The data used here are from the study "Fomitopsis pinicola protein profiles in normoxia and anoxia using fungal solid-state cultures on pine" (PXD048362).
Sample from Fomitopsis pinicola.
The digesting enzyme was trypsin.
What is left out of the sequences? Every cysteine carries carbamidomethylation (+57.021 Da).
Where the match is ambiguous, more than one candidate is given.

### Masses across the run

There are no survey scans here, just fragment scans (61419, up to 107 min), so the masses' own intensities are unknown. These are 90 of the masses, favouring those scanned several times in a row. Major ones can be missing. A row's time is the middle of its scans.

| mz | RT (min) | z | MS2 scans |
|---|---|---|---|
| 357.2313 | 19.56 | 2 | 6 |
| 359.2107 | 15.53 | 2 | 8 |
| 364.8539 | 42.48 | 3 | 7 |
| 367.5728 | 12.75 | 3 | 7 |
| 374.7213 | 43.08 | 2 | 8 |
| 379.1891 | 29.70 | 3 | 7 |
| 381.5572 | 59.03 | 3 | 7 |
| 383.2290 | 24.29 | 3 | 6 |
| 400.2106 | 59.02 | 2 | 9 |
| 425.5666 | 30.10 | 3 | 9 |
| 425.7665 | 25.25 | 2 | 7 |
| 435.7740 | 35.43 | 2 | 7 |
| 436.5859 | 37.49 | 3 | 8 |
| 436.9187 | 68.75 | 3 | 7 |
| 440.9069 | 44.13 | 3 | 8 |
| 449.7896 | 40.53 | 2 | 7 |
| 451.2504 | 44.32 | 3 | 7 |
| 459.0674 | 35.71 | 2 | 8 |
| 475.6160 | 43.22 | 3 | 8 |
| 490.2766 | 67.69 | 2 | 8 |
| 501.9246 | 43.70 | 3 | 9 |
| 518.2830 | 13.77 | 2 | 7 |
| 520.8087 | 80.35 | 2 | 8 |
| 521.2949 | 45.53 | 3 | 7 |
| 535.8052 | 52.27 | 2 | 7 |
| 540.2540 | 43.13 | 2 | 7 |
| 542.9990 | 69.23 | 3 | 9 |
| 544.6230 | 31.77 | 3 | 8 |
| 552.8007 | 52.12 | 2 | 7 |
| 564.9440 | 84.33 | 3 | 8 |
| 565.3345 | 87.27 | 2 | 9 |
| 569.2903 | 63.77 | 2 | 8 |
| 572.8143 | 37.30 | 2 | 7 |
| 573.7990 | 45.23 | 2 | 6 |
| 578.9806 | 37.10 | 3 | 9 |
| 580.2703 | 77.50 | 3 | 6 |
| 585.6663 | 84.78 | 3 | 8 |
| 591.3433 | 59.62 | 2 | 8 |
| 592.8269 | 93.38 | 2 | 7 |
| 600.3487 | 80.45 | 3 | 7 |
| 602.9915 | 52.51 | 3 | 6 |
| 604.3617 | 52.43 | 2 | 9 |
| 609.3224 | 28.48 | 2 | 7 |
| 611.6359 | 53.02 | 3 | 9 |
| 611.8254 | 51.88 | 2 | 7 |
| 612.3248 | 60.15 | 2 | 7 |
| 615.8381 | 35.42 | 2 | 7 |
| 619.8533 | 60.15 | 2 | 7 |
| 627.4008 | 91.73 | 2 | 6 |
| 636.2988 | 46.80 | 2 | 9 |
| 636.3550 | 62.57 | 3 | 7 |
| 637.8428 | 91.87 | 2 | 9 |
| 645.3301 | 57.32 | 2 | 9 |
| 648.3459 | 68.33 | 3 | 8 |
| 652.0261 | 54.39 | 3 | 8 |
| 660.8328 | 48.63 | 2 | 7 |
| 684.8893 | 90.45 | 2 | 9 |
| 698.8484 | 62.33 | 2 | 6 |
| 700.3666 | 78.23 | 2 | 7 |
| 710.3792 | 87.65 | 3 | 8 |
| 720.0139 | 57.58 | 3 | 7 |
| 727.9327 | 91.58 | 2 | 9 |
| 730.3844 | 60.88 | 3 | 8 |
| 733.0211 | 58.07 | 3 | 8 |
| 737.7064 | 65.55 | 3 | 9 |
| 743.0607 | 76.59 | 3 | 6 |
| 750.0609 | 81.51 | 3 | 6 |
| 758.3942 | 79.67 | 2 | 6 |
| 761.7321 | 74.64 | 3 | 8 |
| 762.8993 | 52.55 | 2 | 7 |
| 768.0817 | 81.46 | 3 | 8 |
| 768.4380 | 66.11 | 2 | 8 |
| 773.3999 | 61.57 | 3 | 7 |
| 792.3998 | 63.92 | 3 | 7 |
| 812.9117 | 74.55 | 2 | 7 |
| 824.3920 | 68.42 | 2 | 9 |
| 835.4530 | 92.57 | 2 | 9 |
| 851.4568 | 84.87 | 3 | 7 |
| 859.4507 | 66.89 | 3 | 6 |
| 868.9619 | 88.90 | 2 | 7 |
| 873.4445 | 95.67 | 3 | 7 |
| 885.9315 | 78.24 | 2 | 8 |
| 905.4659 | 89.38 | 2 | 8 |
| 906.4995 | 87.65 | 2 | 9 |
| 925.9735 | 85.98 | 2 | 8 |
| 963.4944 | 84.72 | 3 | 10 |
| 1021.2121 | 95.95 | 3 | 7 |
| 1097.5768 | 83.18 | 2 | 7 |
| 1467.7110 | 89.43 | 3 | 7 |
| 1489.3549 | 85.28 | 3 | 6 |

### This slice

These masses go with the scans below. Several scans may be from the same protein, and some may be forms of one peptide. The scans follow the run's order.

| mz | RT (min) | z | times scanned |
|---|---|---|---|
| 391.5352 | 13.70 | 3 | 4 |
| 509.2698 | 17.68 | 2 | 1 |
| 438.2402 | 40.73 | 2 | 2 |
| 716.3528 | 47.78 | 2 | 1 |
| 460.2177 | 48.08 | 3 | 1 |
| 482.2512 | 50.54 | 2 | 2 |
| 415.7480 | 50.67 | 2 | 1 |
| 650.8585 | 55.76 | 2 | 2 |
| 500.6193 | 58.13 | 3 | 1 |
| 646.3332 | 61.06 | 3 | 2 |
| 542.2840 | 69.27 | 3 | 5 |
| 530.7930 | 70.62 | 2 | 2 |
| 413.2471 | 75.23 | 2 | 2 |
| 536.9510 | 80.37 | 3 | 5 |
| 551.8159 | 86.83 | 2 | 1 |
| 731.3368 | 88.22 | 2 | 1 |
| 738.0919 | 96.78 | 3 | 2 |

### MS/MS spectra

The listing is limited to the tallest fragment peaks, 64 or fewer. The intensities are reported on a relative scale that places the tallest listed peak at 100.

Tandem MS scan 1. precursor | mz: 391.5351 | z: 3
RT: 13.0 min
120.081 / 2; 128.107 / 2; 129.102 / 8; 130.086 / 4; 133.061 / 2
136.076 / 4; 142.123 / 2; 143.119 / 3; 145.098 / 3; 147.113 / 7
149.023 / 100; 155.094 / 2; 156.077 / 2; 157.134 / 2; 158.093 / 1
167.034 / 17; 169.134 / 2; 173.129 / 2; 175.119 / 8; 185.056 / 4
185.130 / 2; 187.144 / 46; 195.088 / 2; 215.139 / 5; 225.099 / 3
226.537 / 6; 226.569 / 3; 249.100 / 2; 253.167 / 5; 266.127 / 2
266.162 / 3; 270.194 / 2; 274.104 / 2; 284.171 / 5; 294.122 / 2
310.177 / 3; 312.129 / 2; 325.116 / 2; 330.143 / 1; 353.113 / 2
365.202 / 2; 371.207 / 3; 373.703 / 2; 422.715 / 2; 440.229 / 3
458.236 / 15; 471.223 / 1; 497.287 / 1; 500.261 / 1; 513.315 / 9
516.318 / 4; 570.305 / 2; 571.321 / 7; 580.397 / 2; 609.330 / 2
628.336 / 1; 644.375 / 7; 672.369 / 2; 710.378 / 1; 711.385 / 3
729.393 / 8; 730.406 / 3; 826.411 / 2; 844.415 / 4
Putative peptide: no peptide assigned

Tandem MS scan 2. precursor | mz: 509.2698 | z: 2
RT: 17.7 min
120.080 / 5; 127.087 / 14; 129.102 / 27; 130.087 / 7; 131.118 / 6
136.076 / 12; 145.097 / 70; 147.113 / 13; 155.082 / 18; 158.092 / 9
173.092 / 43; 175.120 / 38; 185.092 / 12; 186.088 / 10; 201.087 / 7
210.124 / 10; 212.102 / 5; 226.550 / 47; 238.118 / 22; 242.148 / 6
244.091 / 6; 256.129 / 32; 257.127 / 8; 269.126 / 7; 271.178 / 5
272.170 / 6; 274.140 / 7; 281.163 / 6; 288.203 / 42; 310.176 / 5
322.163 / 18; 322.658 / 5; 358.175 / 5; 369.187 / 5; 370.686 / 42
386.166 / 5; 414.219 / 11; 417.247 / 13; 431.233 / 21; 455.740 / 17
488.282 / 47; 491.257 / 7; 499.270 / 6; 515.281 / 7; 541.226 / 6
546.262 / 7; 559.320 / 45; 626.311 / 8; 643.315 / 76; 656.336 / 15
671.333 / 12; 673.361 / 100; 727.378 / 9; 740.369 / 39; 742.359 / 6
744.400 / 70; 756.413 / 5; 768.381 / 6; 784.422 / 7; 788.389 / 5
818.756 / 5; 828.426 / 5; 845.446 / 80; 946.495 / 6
Putative peptide: ATTANAAELR - near certain
Source protein: D-xylose 1-dehydrogenase (NADP(+), D-xylono-1,5-lactone-forming) (FOMPIDRAFT_160703, S8E6W1, Fomitopsis schrenkii)
Peaks accounted for: 175.120 is y1 | 288.203 is y2 | 417.247 is y3 | 488.282 is y4 | 559.320 is y5 | 673.361 is y6 | 744.400 is y7 | 845.446 is y8 | 946.495 is y9 | 173.092 is b2 | 274.140 is b3 | 158.092 is y1-NH3 | 271.178 is y2-NH3 | 656.336 is y6-NH3 | 727.378 is y7-NH3 | 828.426 is y8-NH3 | 414.219 is y8-H2O(2+) | 155.082 is b2-H2O | 256.129 is b3-H2O | 145.097 is a2 | 186.088 is int. AN | 201.087 is int. AE | 358.175 is int. TANA | 386.166 is int. NAAE

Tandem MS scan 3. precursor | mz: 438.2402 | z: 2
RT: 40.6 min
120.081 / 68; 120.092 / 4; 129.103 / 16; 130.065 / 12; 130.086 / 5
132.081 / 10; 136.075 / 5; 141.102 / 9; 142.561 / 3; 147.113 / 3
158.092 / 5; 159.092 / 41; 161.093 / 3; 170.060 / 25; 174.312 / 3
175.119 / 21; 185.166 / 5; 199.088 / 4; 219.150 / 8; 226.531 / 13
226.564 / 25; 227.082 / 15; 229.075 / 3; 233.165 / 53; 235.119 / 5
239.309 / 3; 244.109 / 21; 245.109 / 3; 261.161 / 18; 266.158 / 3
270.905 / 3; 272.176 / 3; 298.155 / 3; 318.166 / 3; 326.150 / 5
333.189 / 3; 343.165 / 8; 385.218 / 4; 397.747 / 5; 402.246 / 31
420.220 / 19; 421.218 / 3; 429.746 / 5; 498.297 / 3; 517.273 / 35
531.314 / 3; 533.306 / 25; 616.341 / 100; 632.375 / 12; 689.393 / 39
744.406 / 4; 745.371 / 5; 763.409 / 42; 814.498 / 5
Putative peptide: WGVISTGR - near certain
Source protein: D-xylose 1-dehydrogenase (NADP(+), D-xylono-1,5-lactone-forming) (FOMPIDRAFT_160703, S8E6W1, Fomitopsis schrenkii)
Peaks accounted for: 175.119 is y1 | 333.189 is y3 | 420.220 is y4 | 533.306 is y5 | 632.375 is y6 | 689.393 is y7 | 244.109 is b2 | 158.092 is y1-NH3 | 159.092 is Imm-W

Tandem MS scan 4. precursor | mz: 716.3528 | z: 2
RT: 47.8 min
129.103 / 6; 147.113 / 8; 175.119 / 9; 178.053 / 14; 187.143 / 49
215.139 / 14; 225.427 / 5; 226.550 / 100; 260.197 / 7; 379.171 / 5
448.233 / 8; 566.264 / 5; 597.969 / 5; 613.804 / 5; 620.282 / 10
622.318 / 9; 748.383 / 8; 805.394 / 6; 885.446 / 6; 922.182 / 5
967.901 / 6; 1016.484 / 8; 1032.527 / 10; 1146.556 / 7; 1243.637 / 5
Putative peptide: STPNGGIDVTDDLK - very likely
Source protein: Thioredoxin-like fold domain-containing protein (FOMPIDRAFT_1037320, S8E0R1, Fomitopsis schrenkii)
Peaks accounted for: 147.113 is y1 | 260.197 is y2 | 805.394 is y7 | 1032.527 is y10 | 1146.556 is y11 | 1243.637 is y12 | 622.318 is y12(2+) | 129.103 is y1-H2O | 613.804 is y12-NH3(2+)
Likely interfering peptide: TLADINEGFGDMHKGDCIR, 3+, precursor 717.00. Ions: 175.119 is y1 | 215.139 is b2 | 448.233 is y3 | 620.282 is y5 | 748.383 is y6 | 1016.484 is y8

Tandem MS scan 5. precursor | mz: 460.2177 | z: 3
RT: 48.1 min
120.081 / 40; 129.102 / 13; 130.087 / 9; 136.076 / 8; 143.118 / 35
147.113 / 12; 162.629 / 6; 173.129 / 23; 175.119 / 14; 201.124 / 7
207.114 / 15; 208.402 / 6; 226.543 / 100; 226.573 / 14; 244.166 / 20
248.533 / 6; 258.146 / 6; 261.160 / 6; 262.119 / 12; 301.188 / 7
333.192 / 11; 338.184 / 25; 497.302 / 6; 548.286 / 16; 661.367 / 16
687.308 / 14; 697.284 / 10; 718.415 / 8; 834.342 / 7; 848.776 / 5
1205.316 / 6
Putative peptide: GLFNIHDEDYR - very likely
Source protein: DUF1295-domain-containing protein (FOMPIDRAFT_73734, S8FH14, Fomitopsis schrenkii)
Peaks accounted for: 175.119 is y1 | 338.184 is y2 | 697.284 is y5 | 834.342 is y6 | 143.118 is a2 | 120.081 is Imm-F | 136.076 is Imm-Y

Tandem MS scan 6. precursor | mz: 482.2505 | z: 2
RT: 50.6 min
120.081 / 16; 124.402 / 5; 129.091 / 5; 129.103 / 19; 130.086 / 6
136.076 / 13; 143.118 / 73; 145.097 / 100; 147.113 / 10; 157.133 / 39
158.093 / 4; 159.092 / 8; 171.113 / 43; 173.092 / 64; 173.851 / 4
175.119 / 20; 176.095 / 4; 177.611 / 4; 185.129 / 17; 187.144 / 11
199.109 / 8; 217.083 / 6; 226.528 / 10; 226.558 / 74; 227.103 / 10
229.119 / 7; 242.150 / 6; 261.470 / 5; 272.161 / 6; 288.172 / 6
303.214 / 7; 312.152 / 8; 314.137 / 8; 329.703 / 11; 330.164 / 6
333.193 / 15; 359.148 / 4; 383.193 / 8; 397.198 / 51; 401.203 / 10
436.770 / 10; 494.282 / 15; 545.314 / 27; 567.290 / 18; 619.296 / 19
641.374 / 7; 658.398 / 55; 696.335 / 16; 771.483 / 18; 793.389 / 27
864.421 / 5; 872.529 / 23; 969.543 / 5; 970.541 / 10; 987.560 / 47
Putative peptide: VAPESFWK - near certain
Source protein: Thioredoxin-like fold domain-containing protein (FOMPIDRAFT_1037320, S8E0R1, Fomitopsis schrenkii)
Peaks accounted for: 147.113 is y1 | 333.193 is y2 | 567.290 is y4 | 696.335 is y5 | 793.389 is y6 | 397.198 is y6(2+) | 864.421 is y7 | 171.113 is b2 | 129.103 is y1-H2O | 130.086 is y1-NH3 | 143.118 is a2 | 314.137 is int. PES | 120.081 is Imm-F | 159.092 is Imm-W

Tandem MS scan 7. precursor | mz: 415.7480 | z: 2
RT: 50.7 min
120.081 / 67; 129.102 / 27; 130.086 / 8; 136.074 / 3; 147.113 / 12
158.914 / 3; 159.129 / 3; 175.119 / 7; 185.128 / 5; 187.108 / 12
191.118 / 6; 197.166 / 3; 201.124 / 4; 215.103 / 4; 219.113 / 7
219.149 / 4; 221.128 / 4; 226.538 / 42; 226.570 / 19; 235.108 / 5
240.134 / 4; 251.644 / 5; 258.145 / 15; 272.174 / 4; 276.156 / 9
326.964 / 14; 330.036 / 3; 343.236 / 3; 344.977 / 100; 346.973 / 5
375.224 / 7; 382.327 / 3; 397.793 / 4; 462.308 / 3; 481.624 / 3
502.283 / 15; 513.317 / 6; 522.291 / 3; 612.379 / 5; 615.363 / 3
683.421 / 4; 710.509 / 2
Putative peptide: FAVQLPR - near certain
Source protein: DnaJ homolog 1, mitochondrial (DAEQUDRAFT_720066, A0A165UGN6, Daedalea quercina)
Peaks accounted for: 175.119 is y1 | 272.174 is y2 | 513.317 is y4 | 612.379 is y5 | 683.421 is y6 | 219.113 is b2 | 191.118 is a2 | 120.081 is Imm-F

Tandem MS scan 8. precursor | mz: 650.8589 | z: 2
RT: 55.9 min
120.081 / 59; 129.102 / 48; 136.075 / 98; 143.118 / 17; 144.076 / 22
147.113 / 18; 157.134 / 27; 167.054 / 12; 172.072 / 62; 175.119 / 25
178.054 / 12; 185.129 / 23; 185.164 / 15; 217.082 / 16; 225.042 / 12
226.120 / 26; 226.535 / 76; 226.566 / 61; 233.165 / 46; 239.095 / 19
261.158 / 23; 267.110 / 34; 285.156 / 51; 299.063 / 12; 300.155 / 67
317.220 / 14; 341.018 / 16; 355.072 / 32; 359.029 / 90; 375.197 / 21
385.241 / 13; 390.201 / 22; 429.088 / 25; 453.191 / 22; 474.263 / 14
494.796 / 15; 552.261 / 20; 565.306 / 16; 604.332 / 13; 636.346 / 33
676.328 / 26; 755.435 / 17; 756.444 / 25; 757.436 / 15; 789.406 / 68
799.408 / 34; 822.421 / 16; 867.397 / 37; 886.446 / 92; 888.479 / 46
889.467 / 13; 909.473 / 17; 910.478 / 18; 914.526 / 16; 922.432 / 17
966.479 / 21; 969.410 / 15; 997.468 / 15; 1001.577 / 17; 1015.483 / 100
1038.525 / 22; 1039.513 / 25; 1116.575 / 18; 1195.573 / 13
Putative peptide: LADLVGQTIGADK - near certain
Source protein: Thioredoxin-like fold domain-containing protein (FOMPIDRAFT_1037320, S8E0R1, Fomitopsis schrenkii)
Peaks accounted for: 147.113 is y1 | 390.201 is y4 | 604.332 is y6 | 789.406 is y8 | 888.479 is y9 | 1001.577 is y10 | 1116.575 is y11 | 185.129 is b2 | 300.155 is b3 | 129.102 is y1-H2O | 157.134 is a2
Likely interfering peptide: NGLESYAYNLR, 2+, precursor 650.32. Ions: 172.072 is b2 | 175.119 is y1 | 285.156 is b3 | 565.306 is y4 | 636.346 is y5 | 799.408 is y6 | 886.446 is y7 | 1015.483 is y8

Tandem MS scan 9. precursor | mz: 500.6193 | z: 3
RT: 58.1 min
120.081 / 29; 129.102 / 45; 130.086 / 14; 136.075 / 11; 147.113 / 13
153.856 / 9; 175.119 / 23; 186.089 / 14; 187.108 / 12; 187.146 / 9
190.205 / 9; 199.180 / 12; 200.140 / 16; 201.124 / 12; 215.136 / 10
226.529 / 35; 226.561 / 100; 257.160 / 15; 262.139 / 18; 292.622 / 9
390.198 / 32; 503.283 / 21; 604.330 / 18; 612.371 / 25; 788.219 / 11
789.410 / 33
Against scan 8, the neutral mass is about 199.13 Da heavier. Recurring here: scan 8's y1, y4, y6 and y8.
Putative peptide: AKLADLVGQTIGADK - near certain
Source protein: Thioredoxin-like fold domain-containing protein (FOMPIDRAFT_1037320, S8E0R1, Fomitopsis schrenkii)
Peaks accounted for: 147.113 is y1 | 262.139 is y2 | 390.198 is y4 | 503.283 is y5 | 604.330 is y6 | 789.410 is y8 | 200.140 is b2 | 612.371 is b6 | 129.102 is y1-H2O | 130.086 is y1-NH3

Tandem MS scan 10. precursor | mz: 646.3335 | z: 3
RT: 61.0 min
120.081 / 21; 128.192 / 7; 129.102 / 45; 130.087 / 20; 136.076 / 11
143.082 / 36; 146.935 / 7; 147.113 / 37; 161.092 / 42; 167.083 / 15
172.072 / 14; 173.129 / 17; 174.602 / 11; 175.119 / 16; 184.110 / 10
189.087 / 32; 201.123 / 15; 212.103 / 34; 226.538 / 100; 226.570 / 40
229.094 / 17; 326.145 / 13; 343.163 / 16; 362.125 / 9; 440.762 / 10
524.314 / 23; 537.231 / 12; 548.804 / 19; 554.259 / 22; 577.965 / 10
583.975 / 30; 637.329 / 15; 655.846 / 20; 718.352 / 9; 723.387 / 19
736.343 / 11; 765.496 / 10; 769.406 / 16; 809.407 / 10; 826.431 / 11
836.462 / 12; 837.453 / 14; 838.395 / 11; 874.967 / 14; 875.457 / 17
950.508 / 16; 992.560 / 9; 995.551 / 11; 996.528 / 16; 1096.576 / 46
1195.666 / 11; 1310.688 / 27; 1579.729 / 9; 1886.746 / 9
Against scan 4, the neutral mass is about 505.29 Da heavier. Shared peaks include scan 4's y1. Moved by the same mass, divided by the ion's charge: scan 4's y2 to 765.496 (y6 here), y7 to 1310.688 (y11 here), y12(2+) to 874.967 (y16(2+) here).
Putative peptide: STPNGGIDVTDDLKYTIK - near certain
Source protein: Thioredoxin-like fold domain-containing protein (FOMPIDRAFT_1037320, S8E0R1, Fomitopsis schrenkii)
Peaks accounted for: 147.113 is y1 | 524.314 is y4 | 765.496 is y6 | 440.762 is y7(2+) | 995.551 is y8 | 1096.576 is y9 | 548.804 is y9(2+) | 1195.666 is y10 | 1310.688 is y11 | 655.846 is y11(2+) | 769.406 is y14(2+) | 826.431 is y15(2+) | 874.967 is y16(2+) | 189.087 is b2 | 129.102 is y1-H2O | 130.087 is y1-NH3 | 161.092 is a2 | 229.094 is int. NGG | 326.145 is int. PNGG | 343.163 is int. GGID | 554.259 is int. PNGGID | 136.076 is Imm-Y

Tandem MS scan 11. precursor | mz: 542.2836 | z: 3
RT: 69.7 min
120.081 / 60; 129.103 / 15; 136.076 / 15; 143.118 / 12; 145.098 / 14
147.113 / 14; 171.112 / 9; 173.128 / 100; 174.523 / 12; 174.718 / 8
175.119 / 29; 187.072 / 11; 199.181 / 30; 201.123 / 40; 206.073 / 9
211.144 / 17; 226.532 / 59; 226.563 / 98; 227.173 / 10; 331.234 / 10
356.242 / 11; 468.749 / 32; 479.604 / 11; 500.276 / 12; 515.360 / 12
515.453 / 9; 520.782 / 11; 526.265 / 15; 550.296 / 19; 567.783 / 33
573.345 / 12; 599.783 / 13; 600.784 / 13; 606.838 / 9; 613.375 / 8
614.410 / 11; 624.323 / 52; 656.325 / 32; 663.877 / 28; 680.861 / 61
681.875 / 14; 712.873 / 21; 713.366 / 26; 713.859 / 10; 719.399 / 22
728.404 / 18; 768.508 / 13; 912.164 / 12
Putative peptide: SLLLM[+15.9949]DTFDEIRR - near certain
Source protein: D-xylose 1-dehydrogenase (NADP(+), D-xylono-1,5-lactone-forming) (FOMPIDRAFT_160703, S8E6W1, Fomitopsis schrenkii)
Peaks accounted for: 175.119 is y1 | 573.345 is y4 | 468.749 is y7(2+) | 526.265 is y8(2+) | 599.783 is y9(2+) | 656.325 is y10(2+) | 712.873 is y11(2+) | 201.123 is b2 | 567.783 is y9-CH4SO(2+) | 624.323 is y10-CH4SO(2+) | 173.128 is a2 | 120.081 is Imm-F

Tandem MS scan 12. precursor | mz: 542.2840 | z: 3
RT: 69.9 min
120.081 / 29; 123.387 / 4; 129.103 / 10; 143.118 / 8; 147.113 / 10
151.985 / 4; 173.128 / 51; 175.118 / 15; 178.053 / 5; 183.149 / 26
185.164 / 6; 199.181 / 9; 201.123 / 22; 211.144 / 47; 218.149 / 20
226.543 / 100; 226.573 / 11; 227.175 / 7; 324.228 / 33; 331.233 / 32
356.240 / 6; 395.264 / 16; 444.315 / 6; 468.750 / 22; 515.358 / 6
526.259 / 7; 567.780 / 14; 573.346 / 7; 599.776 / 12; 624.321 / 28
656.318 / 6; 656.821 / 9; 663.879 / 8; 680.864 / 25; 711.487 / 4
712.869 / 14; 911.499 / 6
The same precursor as scan 11 and at about the same time. Shared peaks include scan 11's b2, y1, y4, y7(2+), y8(2+), y9(2+), y10(2+) and y11(2+).
Putative peptide: SLLLM[+15.9949]DTFDEIRR - near certain
Source protein: D-xylose 1-dehydrogenase (NADP(+), D-xylono-1,5-lactone-forming) (FOMPIDRAFT_160703, S8E6W1, Fomitopsis schrenkii)
Peaks accounted for: 175.118 is y1 | 573.346 is y4 | 468.750 is y7(2+) | 526.259 is y8(2+) | 599.776 is y9(2+) | 656.318 is y10(2+) | 712.869 is y11(2+) | 201.123 is b2 | 567.780 is y9-CH4SO(2+) | 624.321 is y10-CH4SO(2+) | 680.864 is y11-CH4SO(2+) | 173.128 is a2 | 120.081 is Imm-F

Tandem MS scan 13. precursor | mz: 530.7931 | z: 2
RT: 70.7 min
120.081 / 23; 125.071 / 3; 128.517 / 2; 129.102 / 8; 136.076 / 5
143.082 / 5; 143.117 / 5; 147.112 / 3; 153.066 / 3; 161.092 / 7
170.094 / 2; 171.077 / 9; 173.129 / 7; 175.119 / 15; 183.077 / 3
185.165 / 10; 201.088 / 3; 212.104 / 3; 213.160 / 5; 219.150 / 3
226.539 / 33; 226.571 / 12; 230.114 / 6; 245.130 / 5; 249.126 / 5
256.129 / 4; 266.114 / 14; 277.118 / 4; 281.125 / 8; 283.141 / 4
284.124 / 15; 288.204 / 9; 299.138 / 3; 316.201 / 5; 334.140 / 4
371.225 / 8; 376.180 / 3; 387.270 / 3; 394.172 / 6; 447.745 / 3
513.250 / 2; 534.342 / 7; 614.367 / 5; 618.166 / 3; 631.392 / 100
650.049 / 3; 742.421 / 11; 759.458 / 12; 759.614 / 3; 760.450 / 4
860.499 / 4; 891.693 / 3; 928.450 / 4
Putative peptide: [+42.0106]-ASTQPFVLR - near certain
Source protein: D-xylose 1-dehydrogenase (NADP(+), D-xylono-1,5-lactone-forming) (FOMPIDRAFT_160703, S8E6W1, Fomitopsis schrenkii)
Peaks accounted for: 175.119 is y1 | 288.204 is y2 | 387.270 is y3 | 534.342 is y4 | 631.392 is y5 | 316.201 is y5(2+) | 759.458 is y6 | 860.499 is y7 | 201.088 is b2 | 614.367 is y5-NH3 | 742.421 is y6-NH3 | 183.077 is b2-H2O | 284.124 is b3-H2O | 185.165 is int. VL-CO | 212.104 is int. TQ-H2O | 213.160 is int. VL | 230.114 is int. TQ | 245.130 is int. PF | 120.081 is Imm-F

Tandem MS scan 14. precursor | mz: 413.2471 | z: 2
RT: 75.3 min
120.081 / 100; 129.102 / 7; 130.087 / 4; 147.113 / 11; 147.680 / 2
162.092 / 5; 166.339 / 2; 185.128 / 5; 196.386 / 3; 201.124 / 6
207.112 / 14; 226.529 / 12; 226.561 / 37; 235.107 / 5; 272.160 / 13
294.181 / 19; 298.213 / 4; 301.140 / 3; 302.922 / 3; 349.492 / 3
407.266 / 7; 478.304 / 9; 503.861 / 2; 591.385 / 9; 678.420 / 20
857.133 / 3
Putative peptide: FSLALFK - near certain
Source protein: Thioredoxin-like fold domain-containing protein (FOMPIDRAFT_1037320, S8E0R1, Fomitopsis schrenkii)
Peaks accounted for: 147.113 is y1 | 294.181 is y2 | 407.266 is y3 | 478.304 is y4 | 591.385 is y5 | 678.420 is y6 | 235.107 is b2 | 129.102 is y1-H2O | 130.087 is y1-NH3 | 207.112 is a2 | 185.128 is int. LA | 201.124 is int. SL | 272.160 is int. SLA | 298.213 is int. LAL | 120.081 is Imm-F

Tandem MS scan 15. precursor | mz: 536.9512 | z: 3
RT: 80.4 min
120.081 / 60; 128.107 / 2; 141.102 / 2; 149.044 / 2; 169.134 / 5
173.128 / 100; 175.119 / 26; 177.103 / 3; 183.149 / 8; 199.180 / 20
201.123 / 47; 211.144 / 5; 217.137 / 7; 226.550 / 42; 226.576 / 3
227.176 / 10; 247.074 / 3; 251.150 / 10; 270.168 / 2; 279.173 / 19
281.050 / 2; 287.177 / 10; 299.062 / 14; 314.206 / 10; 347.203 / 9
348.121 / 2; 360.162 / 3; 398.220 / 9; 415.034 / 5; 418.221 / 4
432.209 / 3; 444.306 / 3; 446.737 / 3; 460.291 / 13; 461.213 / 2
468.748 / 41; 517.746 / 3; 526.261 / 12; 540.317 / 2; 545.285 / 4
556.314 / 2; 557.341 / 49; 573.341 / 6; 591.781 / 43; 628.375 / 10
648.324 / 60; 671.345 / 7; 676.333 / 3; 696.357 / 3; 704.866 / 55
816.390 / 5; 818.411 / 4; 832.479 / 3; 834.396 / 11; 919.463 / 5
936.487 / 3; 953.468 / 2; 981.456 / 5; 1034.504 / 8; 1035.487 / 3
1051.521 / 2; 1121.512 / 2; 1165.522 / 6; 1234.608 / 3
Compared with scan 11, this peptide measures about 16.00 Da lighter. Shared peaks include scan 11's b2, y1, y4, y7(2+) and y8(2+). Moved by the same mass, divided by the ion's charge: that scan's y9(2+) to 591.781, y10(2+) to 648.324, y11(2+) to 704.866.
Putative peptide: SLLLMDTFDEIRR - near certain
Source protein: D-xylose 1-dehydrogenase (NADP(+), D-xylono-1,5-lactone-forming) (FOMPIDRAFT_160703, S8E6W1, Fomitopsis schrenkii)
Peaks accounted for: 175.119 is y1 | 444.306 is y3 | 573.341 is y4 | 287.177 is y4(2+) | 418.221 is y6(2+) | 936.487 is y7 | 468.748 is y7(2+) | 1051.521 is y8 | 526.261 is y8(2+) | 591.781 is y9(2+) | 648.324 is y10(2+) | 704.866 is y11(2+) | 201.123 is b2 | 314.206 is b3 | 556.314 is y4-NH3 | 671.345 is y5-NH3 | 818.411 is y6-NH3 | 919.463 is y7-NH3 | 517.746 is y8-NH3(2+) | 696.357 is y11-NH3(2+) | 540.317 is b5-H2O | 173.128 is a2 | 199.180 is int. LL-CO | 227.176 is int. LL | 247.074 is int. MD | 348.121 is int. MDT | 120.081 is Imm-F
Likely interfering peptide: LHFFMTGFAPLTAR, 3+, precursor 536.95. Ions: 251.150 is b2 | 347.203 is y3 | 398.220 is b3 | 545.285 is b4 | 557.341 is y5 | 628.375 is y6 | 834.396 is b7

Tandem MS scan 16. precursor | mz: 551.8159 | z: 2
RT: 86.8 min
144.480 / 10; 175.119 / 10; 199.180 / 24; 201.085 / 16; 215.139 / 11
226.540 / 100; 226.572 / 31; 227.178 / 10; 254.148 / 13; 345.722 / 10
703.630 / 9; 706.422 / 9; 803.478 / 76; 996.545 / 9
Putative peptide: [+42.0106]-ASVPYAALIR - very likely
Source protein: DUF1295-domain-containing protein (FOMPIDRAFT_73734, S8FH14, Fomitopsis schrenkii)
Peaks accounted for: 175.119 is y1 | 706.422 is y6 | 803.478 is y7 | 201.085 is b2

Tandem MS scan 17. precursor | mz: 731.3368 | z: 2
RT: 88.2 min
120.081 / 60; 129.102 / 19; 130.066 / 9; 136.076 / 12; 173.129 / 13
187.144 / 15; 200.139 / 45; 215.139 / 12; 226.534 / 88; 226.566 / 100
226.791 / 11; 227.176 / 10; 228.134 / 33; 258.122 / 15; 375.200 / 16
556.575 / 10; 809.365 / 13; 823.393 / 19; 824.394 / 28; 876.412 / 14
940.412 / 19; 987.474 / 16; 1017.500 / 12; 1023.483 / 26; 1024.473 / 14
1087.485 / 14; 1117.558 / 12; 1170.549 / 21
Putative peptide: NLFFMEAM[+15.9949]WTR - very likely
Source protein: D-xylose 1-dehydrogenase (NADP(+), D-xylono-1,5-lactone-forming) (FOMPIDRAFT_160703, S8E6W1, Fomitopsis schrenkii)
Peaks accounted for: 809.365 is y6 | 940.412 is y7 | 1087.485 is y8 | 228.134 is b2 | 375.200 is b3 | 876.412 is y7-CH4SO | 1023.483 is y8-CH4SO | 1170.549 is y9-CH4SO | 200.139 is a2 | 120.081 is Imm-F

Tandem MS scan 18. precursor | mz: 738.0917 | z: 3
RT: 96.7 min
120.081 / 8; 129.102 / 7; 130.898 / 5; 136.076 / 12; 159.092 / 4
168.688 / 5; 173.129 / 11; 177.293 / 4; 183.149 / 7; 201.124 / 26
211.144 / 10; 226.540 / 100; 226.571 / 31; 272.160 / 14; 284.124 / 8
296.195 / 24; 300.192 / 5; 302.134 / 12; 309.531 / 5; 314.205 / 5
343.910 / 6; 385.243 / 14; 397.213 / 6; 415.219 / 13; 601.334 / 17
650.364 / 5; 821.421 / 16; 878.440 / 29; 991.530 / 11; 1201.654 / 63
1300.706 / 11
Putative peptide: ISLAIDSVLVPLLGPGGKYDGK - very likely
Source protein: Thioredoxin-like fold domain-containing protein (FOMPIDRAFT_1037320, S8E0R1, Fomitopsis schrenkii)
Peaks accounted for: 821.421 is y8 | 878.440 is y9 | 991.530 is y10 | 1201.654 is y12 | 601.334 is y12(2+) | 1300.706 is y13 | 201.124 is b2 | 314.205 is b3 | 385.243 is b4 | 129.102 is y1-H2O | 302.134 is y3-NH3 | 296.195 is b3-H2O | 173.129 is a2 | 183.149 is int. PL-CO | 211.144 is int. PL | 272.160 is int. SLA | 300.192 is int. SVL | 415.219 is int. IDSV | 136.076 is Imm-Y

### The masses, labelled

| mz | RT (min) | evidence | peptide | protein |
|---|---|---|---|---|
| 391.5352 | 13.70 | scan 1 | not assigned | - |
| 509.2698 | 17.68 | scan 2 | ATTANAAELR | D-xylose 1-dehydrogenase (NADP(+), D-xylono-1,5-lactone-forming) (S8E6W1) |
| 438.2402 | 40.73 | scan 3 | WGVISTGR | D-xylose 1-dehydrogenase (NADP(+), D-xylono-1,5-lactone-forming) (S8E6W1) |
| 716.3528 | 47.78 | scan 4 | STPNGGIDVTDDLK | Thioredoxin-like fold domain-containing protein (S8E0R1) |
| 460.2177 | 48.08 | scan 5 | GLFNIHDEDYR | DUF1295-domain-containing protein (S8FH14) |
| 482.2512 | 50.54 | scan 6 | VAPESFWK | Thioredoxin-like fold domain-containing protein (S8E0R1) |
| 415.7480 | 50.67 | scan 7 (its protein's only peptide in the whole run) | FAVQLPR | DnaJ homolog 1, mitochondrial (A0A165UGN6) (rests on one peptide) |
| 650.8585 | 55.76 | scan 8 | LADLVGQTIGADK | Thioredoxin-like fold domain-containing protein (S8E0R1) |
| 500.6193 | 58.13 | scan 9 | AKLADLVGQTIGADK | Thioredoxin-like fold domain-containing protein (S8E0R1) |
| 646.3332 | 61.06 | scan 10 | STPNGGIDVTDDLKYTIK | Thioredoxin-like fold domain-containing protein (S8E0R1) |
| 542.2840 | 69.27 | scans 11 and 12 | SLLLM[+15.9949]DTFDEIRR | D-xylose 1-dehydrogenase (NADP(+), D-xylono-1,5-lactone-forming) (S8E6W1) |
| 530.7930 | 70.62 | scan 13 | [+42.0106]-ASTQPFVLR | D-xylose 1-dehydrogenase (NADP(+), D-xylono-1,5-lactone-forming) (S8E6W1) |
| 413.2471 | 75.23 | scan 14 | FSLALFK | Thioredoxin-like fold domain-containing protein (S8E0R1) |
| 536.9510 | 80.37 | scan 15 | SLLLMDTFDEIRR | D-xylose 1-dehydrogenase (NADP(+), D-xylono-1,5-lactone-forming) (S8E6W1) |
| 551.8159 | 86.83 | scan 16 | [+42.0106]-ASVPYAALIR | DUF1295-domain-containing protein (S8FH14) |
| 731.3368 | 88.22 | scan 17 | NLFFMEAM[+15.9949]WTR | D-xylose 1-dehydrogenase (NADP(+), D-xylono-1,5-lactone-forming) (S8E6W1) |
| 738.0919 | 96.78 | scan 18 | ISLAIDSVLVPLLGPGGKYDGK | Thioredoxin-like fold domain-containing protein (S8E0R1) |

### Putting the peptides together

- Scans 2, 3, 11, 12, 13, 15 and 17: 5 peptides of D-xylose 1-dehydrogenase (NADP(+), D-xylono-1,5-lactone-forming) (FOMPIDRAFT_160703, S8E6W1, Fomitopsis schrenkii). These scans cover residues 2-18, 115-124, 134-144 and 345-357 of its 371 residues.
- Scans 4, 6, 8, 9, 10, 14 and 18: 7 peptides of Thioredoxin-like fold domain-containing protein (FOMPIDRAFT_1037320, S8E0R1, Fomitopsis schrenkii). These scans cover residues 36-57, 86-100, 120-134 and 146-163 of its 205 residues.
- Scans 5 and 16: 2 peptides of DUF1295-domain-containing protein (FOMPIDRAFT_73734, S8FH14, Fomitopsis schrenkii). These scans cover residues 2-11 and 116-126 of its 359 residues.